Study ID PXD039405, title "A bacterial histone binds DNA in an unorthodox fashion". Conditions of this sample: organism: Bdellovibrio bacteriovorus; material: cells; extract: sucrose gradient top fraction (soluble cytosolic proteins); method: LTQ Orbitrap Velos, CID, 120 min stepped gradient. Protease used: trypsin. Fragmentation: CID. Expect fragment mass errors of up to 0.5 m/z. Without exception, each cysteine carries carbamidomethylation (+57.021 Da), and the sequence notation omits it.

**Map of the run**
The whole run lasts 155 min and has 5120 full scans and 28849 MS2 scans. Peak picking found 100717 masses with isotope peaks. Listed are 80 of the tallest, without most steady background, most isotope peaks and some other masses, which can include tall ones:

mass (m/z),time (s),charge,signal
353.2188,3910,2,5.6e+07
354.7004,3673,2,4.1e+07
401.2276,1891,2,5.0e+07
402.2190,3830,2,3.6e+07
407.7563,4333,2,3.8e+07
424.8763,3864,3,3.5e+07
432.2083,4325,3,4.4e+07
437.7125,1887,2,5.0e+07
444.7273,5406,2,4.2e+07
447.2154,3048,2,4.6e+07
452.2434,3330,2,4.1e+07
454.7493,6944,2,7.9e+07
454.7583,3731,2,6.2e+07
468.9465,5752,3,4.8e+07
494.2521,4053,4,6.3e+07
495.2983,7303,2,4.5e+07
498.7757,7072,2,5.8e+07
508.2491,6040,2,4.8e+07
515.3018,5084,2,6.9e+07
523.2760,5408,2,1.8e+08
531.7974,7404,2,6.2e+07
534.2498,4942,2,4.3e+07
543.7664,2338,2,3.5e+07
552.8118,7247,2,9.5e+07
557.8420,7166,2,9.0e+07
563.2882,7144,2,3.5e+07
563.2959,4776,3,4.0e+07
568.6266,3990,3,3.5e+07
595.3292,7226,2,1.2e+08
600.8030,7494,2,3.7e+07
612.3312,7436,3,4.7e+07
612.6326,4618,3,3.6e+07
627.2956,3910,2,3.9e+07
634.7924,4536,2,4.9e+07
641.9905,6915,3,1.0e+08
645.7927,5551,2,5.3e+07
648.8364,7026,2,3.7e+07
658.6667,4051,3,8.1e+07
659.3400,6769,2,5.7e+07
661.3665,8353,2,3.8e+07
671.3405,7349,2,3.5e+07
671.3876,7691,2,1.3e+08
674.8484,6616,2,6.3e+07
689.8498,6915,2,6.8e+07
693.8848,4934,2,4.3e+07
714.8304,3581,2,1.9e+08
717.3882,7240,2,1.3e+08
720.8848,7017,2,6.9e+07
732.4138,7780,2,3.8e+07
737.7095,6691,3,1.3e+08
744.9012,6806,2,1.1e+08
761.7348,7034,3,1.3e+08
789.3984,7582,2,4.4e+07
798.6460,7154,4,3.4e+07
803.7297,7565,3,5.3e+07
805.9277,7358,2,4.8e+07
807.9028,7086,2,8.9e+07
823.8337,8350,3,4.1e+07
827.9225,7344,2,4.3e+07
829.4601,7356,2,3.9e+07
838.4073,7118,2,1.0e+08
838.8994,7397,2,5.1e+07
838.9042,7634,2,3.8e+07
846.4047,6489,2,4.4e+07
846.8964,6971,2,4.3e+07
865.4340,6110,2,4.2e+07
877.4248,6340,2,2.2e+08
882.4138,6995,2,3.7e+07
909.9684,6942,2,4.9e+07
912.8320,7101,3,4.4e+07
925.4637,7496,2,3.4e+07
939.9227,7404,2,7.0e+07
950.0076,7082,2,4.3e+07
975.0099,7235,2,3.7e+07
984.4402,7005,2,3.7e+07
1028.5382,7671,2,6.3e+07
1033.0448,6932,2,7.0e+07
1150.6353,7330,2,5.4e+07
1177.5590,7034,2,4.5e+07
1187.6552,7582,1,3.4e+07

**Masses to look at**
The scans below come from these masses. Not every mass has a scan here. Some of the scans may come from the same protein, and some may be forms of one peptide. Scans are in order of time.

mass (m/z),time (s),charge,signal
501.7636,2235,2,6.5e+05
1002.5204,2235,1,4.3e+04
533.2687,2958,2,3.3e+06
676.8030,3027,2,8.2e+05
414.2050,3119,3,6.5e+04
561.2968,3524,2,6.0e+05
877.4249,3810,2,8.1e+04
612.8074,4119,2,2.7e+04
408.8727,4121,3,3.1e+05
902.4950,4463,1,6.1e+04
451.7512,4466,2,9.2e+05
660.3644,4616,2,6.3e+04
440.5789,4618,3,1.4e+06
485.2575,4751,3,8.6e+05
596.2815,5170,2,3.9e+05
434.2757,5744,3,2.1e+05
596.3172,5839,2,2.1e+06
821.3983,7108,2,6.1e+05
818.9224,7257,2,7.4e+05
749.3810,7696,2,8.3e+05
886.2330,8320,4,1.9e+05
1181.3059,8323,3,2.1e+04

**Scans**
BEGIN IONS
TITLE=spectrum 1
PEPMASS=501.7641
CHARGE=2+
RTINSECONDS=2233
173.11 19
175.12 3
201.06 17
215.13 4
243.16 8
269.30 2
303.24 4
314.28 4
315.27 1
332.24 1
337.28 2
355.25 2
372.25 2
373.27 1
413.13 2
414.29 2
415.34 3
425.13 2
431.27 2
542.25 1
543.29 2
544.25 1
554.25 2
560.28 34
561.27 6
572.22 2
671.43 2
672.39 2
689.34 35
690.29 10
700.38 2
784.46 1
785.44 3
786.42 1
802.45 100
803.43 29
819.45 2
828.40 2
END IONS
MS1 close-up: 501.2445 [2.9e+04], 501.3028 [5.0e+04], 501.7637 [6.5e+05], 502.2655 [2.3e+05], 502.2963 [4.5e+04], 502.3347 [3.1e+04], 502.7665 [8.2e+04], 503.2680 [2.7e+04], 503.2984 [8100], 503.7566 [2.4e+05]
Peak assignments:
ion	m/z
a2	173.11
y1	175.12
b2	201.06
y2	303.24
b3	314.28
a4	415.34
b4-H2O	425.13
y3	431.27
y4	560.28
y4 iso1	561.27
b5	572.22
y5	689.34
y5 iso1	690.29
b6	700.38
y6-NH3	785.44
y6-NH3 iso1	786.42
y6	802.45
y6 iso1	803.43
b7	828.40
Putative peptide: TVLEEQQR
Reliability: firm, 99%
Could also be: none close

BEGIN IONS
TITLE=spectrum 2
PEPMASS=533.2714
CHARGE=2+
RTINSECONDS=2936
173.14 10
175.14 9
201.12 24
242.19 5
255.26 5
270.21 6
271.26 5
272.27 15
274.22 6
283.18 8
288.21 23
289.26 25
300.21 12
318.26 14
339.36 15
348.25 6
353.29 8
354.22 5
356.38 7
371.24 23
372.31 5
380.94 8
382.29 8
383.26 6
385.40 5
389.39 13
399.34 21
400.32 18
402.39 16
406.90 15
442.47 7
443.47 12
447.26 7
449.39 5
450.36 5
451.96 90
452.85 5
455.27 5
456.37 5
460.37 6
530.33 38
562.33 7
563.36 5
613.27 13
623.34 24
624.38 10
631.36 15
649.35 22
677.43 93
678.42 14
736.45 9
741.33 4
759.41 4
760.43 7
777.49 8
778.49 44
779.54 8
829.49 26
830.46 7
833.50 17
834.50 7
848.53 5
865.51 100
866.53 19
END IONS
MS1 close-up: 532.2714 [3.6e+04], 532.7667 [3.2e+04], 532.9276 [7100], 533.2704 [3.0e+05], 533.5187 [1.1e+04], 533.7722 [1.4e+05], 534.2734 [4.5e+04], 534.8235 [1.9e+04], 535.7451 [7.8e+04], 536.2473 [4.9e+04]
Peak assignments:
ion	m/z
a2	173.14
y1	175.14
b2	201.12
b3-H2O	270.21
y2-NH3	272.27
b3	288.21
y2	289.26
y5^2+	339.36
b4-H2O	371.24
b4-H2O iso1	372.31
y3-H2O	399.34
y4	530.33
b6-H2O	631.36
b6	649.35
y5	677.43
y5 iso1	678.42
b7-H2O	759.41
b7	777.49
y6	778.49
y6 iso1	779.54
y7-NH3	848.53
y7	865.51
y7 iso1	866.53
Putative peptide: AESTFIQNR
Reliability: firm, 99%
Could also be: none close

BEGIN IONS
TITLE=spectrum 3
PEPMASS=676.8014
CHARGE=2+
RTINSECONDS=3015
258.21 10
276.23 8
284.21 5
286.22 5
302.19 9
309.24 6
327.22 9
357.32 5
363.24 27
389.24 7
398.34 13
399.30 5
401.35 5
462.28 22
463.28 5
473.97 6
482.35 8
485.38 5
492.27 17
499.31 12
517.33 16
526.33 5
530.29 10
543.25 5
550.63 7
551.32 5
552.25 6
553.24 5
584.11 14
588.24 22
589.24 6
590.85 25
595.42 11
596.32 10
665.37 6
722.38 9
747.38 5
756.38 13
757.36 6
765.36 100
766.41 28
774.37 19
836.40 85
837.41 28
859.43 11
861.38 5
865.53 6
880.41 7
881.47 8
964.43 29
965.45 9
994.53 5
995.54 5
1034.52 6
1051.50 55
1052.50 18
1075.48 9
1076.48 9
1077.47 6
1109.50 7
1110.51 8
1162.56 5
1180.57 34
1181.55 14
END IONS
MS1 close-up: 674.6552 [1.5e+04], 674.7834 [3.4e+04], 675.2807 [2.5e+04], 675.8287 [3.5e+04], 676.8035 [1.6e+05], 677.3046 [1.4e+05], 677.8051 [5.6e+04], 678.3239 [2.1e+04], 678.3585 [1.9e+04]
Peak assignments:
ion	m/z
y2-H2O	258.21
y2	276.23
b3-H2O	284.21
b3	302.19
y3	363.24
b4	389.24
y4	492.27
b5-H2O	499.31
b5	517.33
y9^2+	526.33
b6	588.24
b6 iso1	589.24
y10^2+	590.85
y6-H2O	747.38
b7-H2O	756.38
y6	765.36
y6 iso1	766.41
b7	774.37
y7	836.40
y7 iso1	837.41
b8	861.38
y8	964.43
y8 iso1	965.45
y9-NH3	1034.52
y9	1051.50
y9 iso1	1052.50
b10	1077.47
y10-H2O	1162.56
y10	1180.57
y10 iso1	1181.55
Putative peptide: TAESQAWSESEK
Reliability: firm, 99%
Could also be: none close

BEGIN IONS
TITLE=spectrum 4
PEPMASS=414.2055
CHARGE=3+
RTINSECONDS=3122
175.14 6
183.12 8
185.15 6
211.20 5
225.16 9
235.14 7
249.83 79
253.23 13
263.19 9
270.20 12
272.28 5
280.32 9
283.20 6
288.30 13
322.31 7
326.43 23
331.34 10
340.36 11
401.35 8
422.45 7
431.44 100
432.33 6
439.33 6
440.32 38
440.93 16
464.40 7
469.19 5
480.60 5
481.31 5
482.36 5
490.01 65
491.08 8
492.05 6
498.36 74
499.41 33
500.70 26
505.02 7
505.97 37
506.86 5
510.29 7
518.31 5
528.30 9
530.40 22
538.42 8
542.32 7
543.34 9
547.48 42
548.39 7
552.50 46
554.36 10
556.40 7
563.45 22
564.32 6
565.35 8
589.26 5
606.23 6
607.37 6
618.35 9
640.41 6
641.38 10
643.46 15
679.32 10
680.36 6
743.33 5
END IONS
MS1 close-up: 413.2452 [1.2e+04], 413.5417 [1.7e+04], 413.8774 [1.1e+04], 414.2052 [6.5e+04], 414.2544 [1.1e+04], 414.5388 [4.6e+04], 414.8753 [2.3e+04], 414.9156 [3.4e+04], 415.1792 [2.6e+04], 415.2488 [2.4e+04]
Peak assignments:
ion	m/z
y1	175.14
a2	235.14
y4^2+	249.83
b2	263.19
y2-H2O	270.20
y2	288.30
y3	401.35
y7^2+	440.32
y8^2+	490.01
y4	498.36
y4 iso1	499.41
y9^2+	547.48
b5	606.23
b6	743.33
Putative peptide: M(ox)DVEDHPLIR
Reliability: firm, 99%
Could also be: none close

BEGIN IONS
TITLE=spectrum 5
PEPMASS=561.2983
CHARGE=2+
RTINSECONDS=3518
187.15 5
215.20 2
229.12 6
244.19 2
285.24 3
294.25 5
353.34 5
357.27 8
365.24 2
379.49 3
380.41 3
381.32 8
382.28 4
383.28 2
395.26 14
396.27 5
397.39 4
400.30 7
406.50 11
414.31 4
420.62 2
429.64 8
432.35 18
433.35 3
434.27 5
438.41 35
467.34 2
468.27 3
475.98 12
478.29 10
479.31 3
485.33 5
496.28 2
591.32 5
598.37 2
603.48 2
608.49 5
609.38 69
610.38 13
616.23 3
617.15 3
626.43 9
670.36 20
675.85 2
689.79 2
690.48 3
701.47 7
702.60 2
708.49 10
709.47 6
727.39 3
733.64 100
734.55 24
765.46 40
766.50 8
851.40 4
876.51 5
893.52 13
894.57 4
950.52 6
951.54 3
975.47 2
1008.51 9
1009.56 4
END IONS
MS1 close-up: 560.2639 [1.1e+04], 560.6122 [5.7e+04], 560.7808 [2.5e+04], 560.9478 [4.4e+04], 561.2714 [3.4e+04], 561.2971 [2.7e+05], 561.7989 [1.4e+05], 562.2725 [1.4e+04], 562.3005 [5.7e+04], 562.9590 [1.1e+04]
Peak assignments:
ion	m/z
b2	229.12
y2	294.25
b3	357.27
y3	395.26
b4	414.31
y8-H2O^2+	438.41
y4-H2O	478.29
a5	485.33
y5-H2O	591.32
a6	598.37
y5	609.38
y5 iso1	610.38
b6	626.43
y6-H2O	690.48
y6	708.49
b7	727.39
y7	765.46
y7 iso1	766.50
y8-NH3	876.51
y8	893.52
y8 iso1	894.57
b9	975.47
y9	1008.51
y9 iso1	1009.56
Putative peptide: IDQGVLTTM(ox)K
Reliability: firm, 99%
Could also be: none close

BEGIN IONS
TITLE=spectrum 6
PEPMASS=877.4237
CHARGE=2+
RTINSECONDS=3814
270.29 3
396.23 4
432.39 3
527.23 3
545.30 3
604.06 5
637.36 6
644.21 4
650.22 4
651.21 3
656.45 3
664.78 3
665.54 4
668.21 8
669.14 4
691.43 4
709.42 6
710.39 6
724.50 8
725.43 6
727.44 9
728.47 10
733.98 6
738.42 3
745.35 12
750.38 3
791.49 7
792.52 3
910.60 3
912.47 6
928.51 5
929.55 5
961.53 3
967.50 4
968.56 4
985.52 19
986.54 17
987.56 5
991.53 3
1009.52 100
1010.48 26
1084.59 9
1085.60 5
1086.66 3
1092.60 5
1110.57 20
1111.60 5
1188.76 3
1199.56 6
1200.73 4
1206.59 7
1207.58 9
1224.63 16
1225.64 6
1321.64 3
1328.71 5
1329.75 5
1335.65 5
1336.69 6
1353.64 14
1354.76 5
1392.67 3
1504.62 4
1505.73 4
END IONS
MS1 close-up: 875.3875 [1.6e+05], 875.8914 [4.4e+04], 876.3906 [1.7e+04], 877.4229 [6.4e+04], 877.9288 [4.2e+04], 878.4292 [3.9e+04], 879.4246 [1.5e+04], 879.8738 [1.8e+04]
Peak assignments:
ion	m/z
b3-H2O	270.29
y7	637.36
b6	644.21
y8	724.50
b7-H2O	727.44
b7-NH3	728.47
y15^2+	733.98
b7	745.35
y11-H2O	991.53
y11	1009.52
y11 iso1	1010.48
y12-H2O	1092.60
y12	1110.57
y12 iso1	1111.60
y13-H2O	1206.59
y13-NH3	1207.58
y13	1224.63
y13 iso1	1225.64
y14-H2O	1335.65
y14-NH3	1336.69
y14	1353.64
y14 iso1	1354.76
b14	1392.67
Putative peptide: SLSIENTPSTSSTSGTGK
Reliability: firm, 99%
Could also be: none close

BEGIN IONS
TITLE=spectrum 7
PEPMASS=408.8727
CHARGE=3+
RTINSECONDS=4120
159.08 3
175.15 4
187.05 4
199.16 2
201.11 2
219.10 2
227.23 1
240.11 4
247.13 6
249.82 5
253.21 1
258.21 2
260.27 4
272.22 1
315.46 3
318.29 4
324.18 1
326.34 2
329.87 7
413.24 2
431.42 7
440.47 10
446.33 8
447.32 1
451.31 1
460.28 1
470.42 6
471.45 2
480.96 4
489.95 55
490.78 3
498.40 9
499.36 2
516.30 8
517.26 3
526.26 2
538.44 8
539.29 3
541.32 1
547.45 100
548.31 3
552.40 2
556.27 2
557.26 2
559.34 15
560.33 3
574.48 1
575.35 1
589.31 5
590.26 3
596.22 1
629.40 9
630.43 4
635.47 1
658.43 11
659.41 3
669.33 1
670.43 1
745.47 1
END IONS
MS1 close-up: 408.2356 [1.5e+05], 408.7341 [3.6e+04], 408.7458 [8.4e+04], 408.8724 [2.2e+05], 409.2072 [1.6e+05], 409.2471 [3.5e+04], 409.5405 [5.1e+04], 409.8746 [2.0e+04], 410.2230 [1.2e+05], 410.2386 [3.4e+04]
Compared with scan 4, the neutral mass is about 16.00 Da lighter. Shared peaks include that scan's y1, y4, y7^2+, y8^2+ and y9^2+. Moved by the same mass: that scan's b2 to 247.13.
Peak assignments:
ion	m/z
y1	175.15
b2	247.13
y7^2+	440.47
y8^2+	489.95
y4	498.40
y4 iso1	499.36
y9-H2O^2+	538.44
y9^2+	547.45
Putative peptide: MDVEDHPLIR
Reliability: firm, 99%
Could also be: none close

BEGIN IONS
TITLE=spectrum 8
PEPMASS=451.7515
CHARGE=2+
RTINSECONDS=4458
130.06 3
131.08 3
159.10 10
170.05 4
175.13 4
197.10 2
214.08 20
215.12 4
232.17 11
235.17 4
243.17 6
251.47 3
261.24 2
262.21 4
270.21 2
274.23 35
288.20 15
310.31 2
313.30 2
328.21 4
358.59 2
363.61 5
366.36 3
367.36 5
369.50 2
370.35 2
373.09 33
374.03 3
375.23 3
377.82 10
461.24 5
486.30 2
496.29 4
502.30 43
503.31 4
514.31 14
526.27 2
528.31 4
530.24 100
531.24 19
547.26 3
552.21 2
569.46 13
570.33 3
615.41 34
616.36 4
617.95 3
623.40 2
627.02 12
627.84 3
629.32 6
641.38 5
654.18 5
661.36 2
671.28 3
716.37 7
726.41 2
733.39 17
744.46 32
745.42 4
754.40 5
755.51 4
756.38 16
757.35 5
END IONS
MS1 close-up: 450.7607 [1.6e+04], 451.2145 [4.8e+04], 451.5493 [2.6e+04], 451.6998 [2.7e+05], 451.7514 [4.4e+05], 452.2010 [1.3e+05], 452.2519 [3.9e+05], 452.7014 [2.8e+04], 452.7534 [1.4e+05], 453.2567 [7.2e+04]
Peak assignments:
ion	m/z
b2	159.10
y1	175.13
b3-H2O	270.21
y2	274.23
b3	288.20
y6^2+	373.09
a5	486.30
b5-H2O	496.29
y4	502.30
y4 iso1	503.31
b5	514.31
y5	615.41
y5 iso1	616.36
b6	629.32
y6-H2O	726.41
y6	744.46
y6 iso1	745.42
Putative peptide: SAELLDVR
Reliability: firm, 99%
Could also be: none close

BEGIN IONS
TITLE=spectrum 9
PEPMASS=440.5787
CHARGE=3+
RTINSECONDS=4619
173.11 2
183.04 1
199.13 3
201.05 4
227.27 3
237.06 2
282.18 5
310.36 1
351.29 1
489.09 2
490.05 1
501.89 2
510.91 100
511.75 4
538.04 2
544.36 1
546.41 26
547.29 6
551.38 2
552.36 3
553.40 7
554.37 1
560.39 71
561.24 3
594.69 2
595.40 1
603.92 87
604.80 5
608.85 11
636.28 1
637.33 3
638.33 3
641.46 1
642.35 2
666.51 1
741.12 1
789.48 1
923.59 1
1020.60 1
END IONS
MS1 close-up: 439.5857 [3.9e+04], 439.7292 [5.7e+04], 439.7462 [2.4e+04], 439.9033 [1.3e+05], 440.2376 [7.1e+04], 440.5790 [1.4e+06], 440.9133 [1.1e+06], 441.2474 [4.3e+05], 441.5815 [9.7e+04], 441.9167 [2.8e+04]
Peak assignments:
ion	m/z
b4^2+	199.13
b2	201.05
b3-H2O	282.18
y9-H2O^2+	501.89
y9^2+	510.91
y10^2+	560.39
y11^2+	603.92
y5	638.33
Putative peptide: ISVPEGVESFKK
Reliability: good, 90%
Could also be: none close

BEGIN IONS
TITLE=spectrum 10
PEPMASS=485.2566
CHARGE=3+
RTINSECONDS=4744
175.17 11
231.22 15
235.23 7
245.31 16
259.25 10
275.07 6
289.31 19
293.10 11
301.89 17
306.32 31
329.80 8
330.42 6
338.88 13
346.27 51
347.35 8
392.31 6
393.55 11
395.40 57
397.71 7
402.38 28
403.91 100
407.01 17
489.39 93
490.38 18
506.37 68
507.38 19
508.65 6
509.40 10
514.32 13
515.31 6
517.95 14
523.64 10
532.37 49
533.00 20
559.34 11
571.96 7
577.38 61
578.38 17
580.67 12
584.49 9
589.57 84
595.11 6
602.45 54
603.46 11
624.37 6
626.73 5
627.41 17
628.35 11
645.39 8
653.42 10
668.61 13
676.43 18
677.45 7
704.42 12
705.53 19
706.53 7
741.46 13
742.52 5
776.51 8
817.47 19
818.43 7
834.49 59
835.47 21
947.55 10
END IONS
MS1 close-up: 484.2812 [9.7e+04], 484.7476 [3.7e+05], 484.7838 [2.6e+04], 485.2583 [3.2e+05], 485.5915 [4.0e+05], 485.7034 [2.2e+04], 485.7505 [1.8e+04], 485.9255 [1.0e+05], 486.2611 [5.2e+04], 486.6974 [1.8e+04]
Peak assignments:
ion	m/z
y1	175.17
y4^2+	245.31
b2-H2O	259.25
y2	289.31
y5^2+	301.89
y10^3+	393.55
y3	402.38
y7^2+	407.01
y4	489.39
y4 iso1	490.38
b9-H2O^2+	517.95
y9^2+	532.37
y5-H2O	584.49
y10^2+	589.57
y5	602.45
y5 iso1	603.46
b5-H2O	624.37
b8-H2O	947.55
Putative peptide: EFNNHPILSLNR
Reliability: firm, 99%
Could also be: none close

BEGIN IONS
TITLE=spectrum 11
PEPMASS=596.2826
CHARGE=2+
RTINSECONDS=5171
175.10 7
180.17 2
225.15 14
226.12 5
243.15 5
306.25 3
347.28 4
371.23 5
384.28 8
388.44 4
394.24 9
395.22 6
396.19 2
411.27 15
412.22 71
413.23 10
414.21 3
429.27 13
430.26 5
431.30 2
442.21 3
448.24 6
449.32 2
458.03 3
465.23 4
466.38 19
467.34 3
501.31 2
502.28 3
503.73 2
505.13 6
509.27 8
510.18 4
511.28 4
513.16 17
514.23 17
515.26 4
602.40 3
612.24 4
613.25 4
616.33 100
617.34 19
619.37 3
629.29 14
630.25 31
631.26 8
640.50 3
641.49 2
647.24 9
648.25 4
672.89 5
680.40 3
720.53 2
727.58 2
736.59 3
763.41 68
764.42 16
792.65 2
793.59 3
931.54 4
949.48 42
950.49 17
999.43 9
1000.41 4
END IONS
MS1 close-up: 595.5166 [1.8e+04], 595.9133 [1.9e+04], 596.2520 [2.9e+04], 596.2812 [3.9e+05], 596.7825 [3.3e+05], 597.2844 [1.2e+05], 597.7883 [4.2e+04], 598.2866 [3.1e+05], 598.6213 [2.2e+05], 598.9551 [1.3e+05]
Peak assignments:
ion	m/z
y1	175.10
b2-H2O	225.15
b2	243.15
y3	347.28
b3-H2O	411.27
b3-NH3	412.22
b3-NH3 iso1	413.23
b3	429.27
y4	448.24
y4 iso1	449.32
y8-H2O^2+	466.38
y6	616.33
y6 iso1	617.34
a5	619.37
b5-H2O	629.29
b5-NH3	630.25
b5-NH3 iso1	631.26
b5	647.24
b5 iso1	648.25
y7	763.41
y7 iso1	764.42
y8-H2O	931.54
y8	949.48
y8 iso1	950.49
b9-H2O	999.43
Putative peptide: QNWFAPTGDR
Reliability: firm, 99%
Could also be: none close

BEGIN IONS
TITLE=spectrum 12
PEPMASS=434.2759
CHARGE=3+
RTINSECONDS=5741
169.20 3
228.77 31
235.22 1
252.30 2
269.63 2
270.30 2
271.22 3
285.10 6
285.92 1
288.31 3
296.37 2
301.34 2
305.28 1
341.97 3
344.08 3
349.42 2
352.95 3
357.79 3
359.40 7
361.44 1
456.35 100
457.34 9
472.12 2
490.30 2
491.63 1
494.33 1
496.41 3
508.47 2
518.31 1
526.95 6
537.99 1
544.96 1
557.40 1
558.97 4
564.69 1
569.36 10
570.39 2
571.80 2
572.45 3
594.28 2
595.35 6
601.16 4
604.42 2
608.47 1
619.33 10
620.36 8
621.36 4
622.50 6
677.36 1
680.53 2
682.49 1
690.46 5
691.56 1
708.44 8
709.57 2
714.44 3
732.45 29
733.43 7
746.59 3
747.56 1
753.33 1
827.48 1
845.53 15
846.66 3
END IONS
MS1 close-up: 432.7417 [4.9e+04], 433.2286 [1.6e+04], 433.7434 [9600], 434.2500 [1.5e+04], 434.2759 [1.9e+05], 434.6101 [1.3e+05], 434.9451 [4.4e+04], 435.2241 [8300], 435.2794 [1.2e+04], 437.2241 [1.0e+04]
Peak assignments:
ion	m/z
y4^2+	228.77
y2-NH3	271.22
y2	288.31
y6^2+	341.97
y3	359.40
y4	456.35
y4 iso1	457.34
a5	490.30
y5	569.36
y5 iso1	570.39
b6	619.33
b7-H2O	714.44
b7	732.45
b7 iso1	733.43
b8	845.53
b8 iso1	846.66
Putative peptide: VLHPATLLPAIR
Reliability: firm, 99%
Could also be: none close

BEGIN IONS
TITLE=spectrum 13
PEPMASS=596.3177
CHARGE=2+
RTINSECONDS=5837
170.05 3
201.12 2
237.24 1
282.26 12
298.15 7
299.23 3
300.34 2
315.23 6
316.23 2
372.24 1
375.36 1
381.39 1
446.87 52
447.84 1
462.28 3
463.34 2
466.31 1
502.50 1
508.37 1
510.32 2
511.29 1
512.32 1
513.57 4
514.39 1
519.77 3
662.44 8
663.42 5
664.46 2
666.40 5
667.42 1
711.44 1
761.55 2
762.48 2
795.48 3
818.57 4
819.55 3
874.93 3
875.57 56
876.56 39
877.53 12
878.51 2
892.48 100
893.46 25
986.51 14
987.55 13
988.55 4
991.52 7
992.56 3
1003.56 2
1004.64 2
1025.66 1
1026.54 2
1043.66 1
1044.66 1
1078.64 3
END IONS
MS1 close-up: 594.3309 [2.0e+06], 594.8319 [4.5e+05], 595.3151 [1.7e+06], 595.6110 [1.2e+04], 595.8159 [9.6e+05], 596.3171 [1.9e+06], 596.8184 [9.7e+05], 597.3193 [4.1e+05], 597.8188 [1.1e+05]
Peak assignments:
ion	m/z
b3-H2O	282.26
y8^2+	446.87
y4	510.32
y6	666.40
y6 iso1	667.42
y7	795.48
y8	892.48
y8 iso1	893.46
y9	991.52
y9 iso1	992.56
y10	1078.64
Putative peptide: ISVPEGVESFK
Reliability: firm, 99%
Could also be: none close

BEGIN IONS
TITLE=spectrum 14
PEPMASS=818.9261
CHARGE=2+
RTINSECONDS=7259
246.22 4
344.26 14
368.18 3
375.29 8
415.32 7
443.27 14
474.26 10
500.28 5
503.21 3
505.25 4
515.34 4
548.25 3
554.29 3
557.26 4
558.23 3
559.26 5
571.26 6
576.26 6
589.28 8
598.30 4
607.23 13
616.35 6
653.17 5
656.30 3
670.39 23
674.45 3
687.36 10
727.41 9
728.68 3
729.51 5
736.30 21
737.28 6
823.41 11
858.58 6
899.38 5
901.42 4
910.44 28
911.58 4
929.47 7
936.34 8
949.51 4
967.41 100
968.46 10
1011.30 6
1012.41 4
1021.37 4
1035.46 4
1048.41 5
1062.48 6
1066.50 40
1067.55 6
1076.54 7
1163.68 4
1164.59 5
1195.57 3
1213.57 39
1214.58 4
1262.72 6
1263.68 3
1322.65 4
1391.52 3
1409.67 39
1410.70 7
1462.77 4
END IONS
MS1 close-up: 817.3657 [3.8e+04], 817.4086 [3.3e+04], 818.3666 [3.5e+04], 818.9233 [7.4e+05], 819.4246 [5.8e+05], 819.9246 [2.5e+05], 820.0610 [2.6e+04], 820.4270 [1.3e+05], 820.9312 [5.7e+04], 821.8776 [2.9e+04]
Peak assignments:
ion	m/z
y2	246.22
y3	375.29
y4	474.26
b5-NH3	554.29
y5	589.28
y11^2+	607.23
b6	670.39
b7	727.41
y6	736.30
y6 iso1	737.28
y7	823.41
b9	901.42
y8	910.44
y8 iso1	911.58
y9-H2O	949.51
y9	967.41
y9 iso1	968.46
y10	1066.50
y10 iso1	1067.55
b11	1163.68
y11-H2O	1195.57
y11	1213.57
y11 iso1	1214.58
b12	1262.72
b12 iso1	1263.68
y13	1409.67
y13 iso1	1410.70
b14	1462.77
Putative peptide: NIPVFVGSSFDVEAR
Reliability: firm, 99%
Could also be: none close

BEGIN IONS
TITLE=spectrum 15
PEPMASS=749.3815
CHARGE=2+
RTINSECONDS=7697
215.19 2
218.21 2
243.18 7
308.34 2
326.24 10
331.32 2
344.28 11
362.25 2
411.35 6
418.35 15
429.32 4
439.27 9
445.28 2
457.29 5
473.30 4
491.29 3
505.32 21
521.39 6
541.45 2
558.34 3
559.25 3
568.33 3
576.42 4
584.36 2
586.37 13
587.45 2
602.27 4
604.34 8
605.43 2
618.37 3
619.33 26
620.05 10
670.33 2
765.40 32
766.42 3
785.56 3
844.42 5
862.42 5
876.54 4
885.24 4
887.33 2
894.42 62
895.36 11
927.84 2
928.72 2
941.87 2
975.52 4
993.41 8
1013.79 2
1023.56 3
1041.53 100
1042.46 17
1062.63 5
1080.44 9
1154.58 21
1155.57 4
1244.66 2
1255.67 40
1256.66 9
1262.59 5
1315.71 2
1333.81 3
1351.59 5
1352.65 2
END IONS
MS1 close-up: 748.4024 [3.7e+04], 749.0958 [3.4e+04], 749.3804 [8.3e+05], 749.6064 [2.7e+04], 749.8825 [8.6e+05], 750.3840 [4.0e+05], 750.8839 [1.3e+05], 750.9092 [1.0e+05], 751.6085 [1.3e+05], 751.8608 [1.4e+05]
Peak assignments:
ion	m/z
a2	215.19
y2	218.21
b2	243.18
b3-H2O	326.24
y3	331.32
b3	344.28
y4	418.35
a4	429.32
b4-H2O	439.27
b4	457.29
y5	505.32
y9^2+	521.39
a5	576.42
b5-H2O	586.37
b5-H2O iso1	587.45
b5	604.34
b5 iso1	605.43
y6-H2O	618.37
y6-NH3 or y11-H2O^2+	619.33
y7	765.40
y7 iso1	766.42
b7-H2O	844.42
b7	862.42
y8-H2O	876.54
y8	894.42
y8 iso1	895.36
b8-H2O	975.52
b8	993.41
y9-H2O	1023.56
y9	1041.53
y9 iso1	1042.46
b9-H2O	1062.63
b9	1080.44
y10	1154.58
y10 iso1	1155.57
y11	1255.67
y11 iso1	1256.66
b11-H2O	1262.59
b12	1351.59
b12 iso1	1352.65
Putative peptide: LETLFEEMSSLAK
Reliability: firm, 99%
Could also be: none close

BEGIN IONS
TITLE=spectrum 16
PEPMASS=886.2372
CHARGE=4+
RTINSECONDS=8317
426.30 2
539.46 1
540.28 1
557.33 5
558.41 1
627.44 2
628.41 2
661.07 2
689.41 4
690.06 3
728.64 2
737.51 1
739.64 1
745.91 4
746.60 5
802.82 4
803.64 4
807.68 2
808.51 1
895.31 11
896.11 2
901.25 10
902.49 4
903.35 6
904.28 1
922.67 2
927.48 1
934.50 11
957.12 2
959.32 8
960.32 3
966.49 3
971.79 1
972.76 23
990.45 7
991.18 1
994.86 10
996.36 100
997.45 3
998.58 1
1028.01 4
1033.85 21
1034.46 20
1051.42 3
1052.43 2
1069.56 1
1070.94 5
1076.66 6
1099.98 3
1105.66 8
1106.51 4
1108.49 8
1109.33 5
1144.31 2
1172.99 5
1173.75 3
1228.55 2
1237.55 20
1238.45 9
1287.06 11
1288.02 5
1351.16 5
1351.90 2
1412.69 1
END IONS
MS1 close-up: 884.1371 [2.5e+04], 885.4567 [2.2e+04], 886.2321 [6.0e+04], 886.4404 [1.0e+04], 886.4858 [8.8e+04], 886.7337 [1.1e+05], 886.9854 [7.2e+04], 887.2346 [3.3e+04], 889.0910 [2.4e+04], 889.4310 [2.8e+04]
Peak assignments:
ion	m/z
b5	557.33
b5 iso1	558.41
y6	627.44
b6	628.41
y13^2+	689.41
y14^2+	745.91
y25^3+	901.25
y18^2+	959.32
y19^2+	994.86
y28^3+	996.36
y29^3+	1033.85
y31^3+	1105.66
y21^2+	1108.49
y22^2+	1172.99
y23^2+	1237.55
y24^2+	1287.06
Putative peptide: DLSQIADVQVEENLALISLIGNNINHTPGLGKR
Reliability: good, 90%
Could also be: none close

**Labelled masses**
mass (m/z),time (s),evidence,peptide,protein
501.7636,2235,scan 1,TVLEEQQR,HD-GYP domain-containing protein (Q6MM79)
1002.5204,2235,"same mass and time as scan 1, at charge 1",TVLEEQQR,HD-GYP domain-containing protein (Q6MM79)
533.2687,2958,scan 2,AESTFIQNR,HD-GYP domain-containing protein (Q6MM79)
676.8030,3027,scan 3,TAESQAWSESEK,lysC
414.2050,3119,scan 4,M(ox)DVEDHPLIR,lysC
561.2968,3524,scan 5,IDQGVLTTM(ox)K,HD-GYP domain-containing protein (Q6MM79)
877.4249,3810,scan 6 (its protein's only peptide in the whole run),SLSIENTPSTSSTSGTGK,fliE (rests on one peptide)
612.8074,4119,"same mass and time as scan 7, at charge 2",MDVEDHPLIR,lysC
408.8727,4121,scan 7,MDVEDHPLIR,lysC
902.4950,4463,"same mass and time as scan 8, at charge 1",SAELLDVR,lysC
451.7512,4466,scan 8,SAELLDVR,lysC
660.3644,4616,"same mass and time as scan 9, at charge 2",ISVPEGVESFKK,PilZ domain-containing protein (Q6MK86)
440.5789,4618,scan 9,ISVPEGVESFKK,PilZ domain-containing protein (Q6MK86)
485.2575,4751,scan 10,EFNNHPILSLNR,HD-GYP domain-containing protein (Q6MM79)
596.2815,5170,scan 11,QNWFAPTGDR,PilZ domain-containing protein (Q6MK86)
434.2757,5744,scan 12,VLHPATLLPAIR,lysC
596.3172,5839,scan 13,ISVPEGVESFK,PilZ domain-containing protein (Q6MK86)
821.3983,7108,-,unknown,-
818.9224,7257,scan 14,NIPVFVGSSFDVEAR,lysC
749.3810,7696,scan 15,LETLFEEMSSLAK,lysC
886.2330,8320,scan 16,DLSQIADVQVEENLALISLIGNNINHTPGLGKR,lysC
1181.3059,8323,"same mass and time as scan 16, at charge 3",DLSQIADVQVEENLALISLIGNNINHTPGLGKR,lysC

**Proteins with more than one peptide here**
- Scans 1, 2, 5 and 10: 4 peptides of HD-GYP domain-containing protein (Bd1762, Q6MM79). These scans cover residues 187-195, 342-361 and 411-420 of its 457 residues.
- Scans 3, 4, 7, 8, 12, 14, 15 and 16: 7 peptides of Aspartokinase (lysC, Q6MRF3). These scans cover residues 53-64, 90-102, 146-153, 269-280, 282-296, 302-311 and 377-409 of its 460 residues.
- Scans 9, 11 and 13: 3 peptides of PilZ domain-containing protein (Bd2524, Q6MK86). These scans cover residues 123-132 and 159-170 of its 225 residues.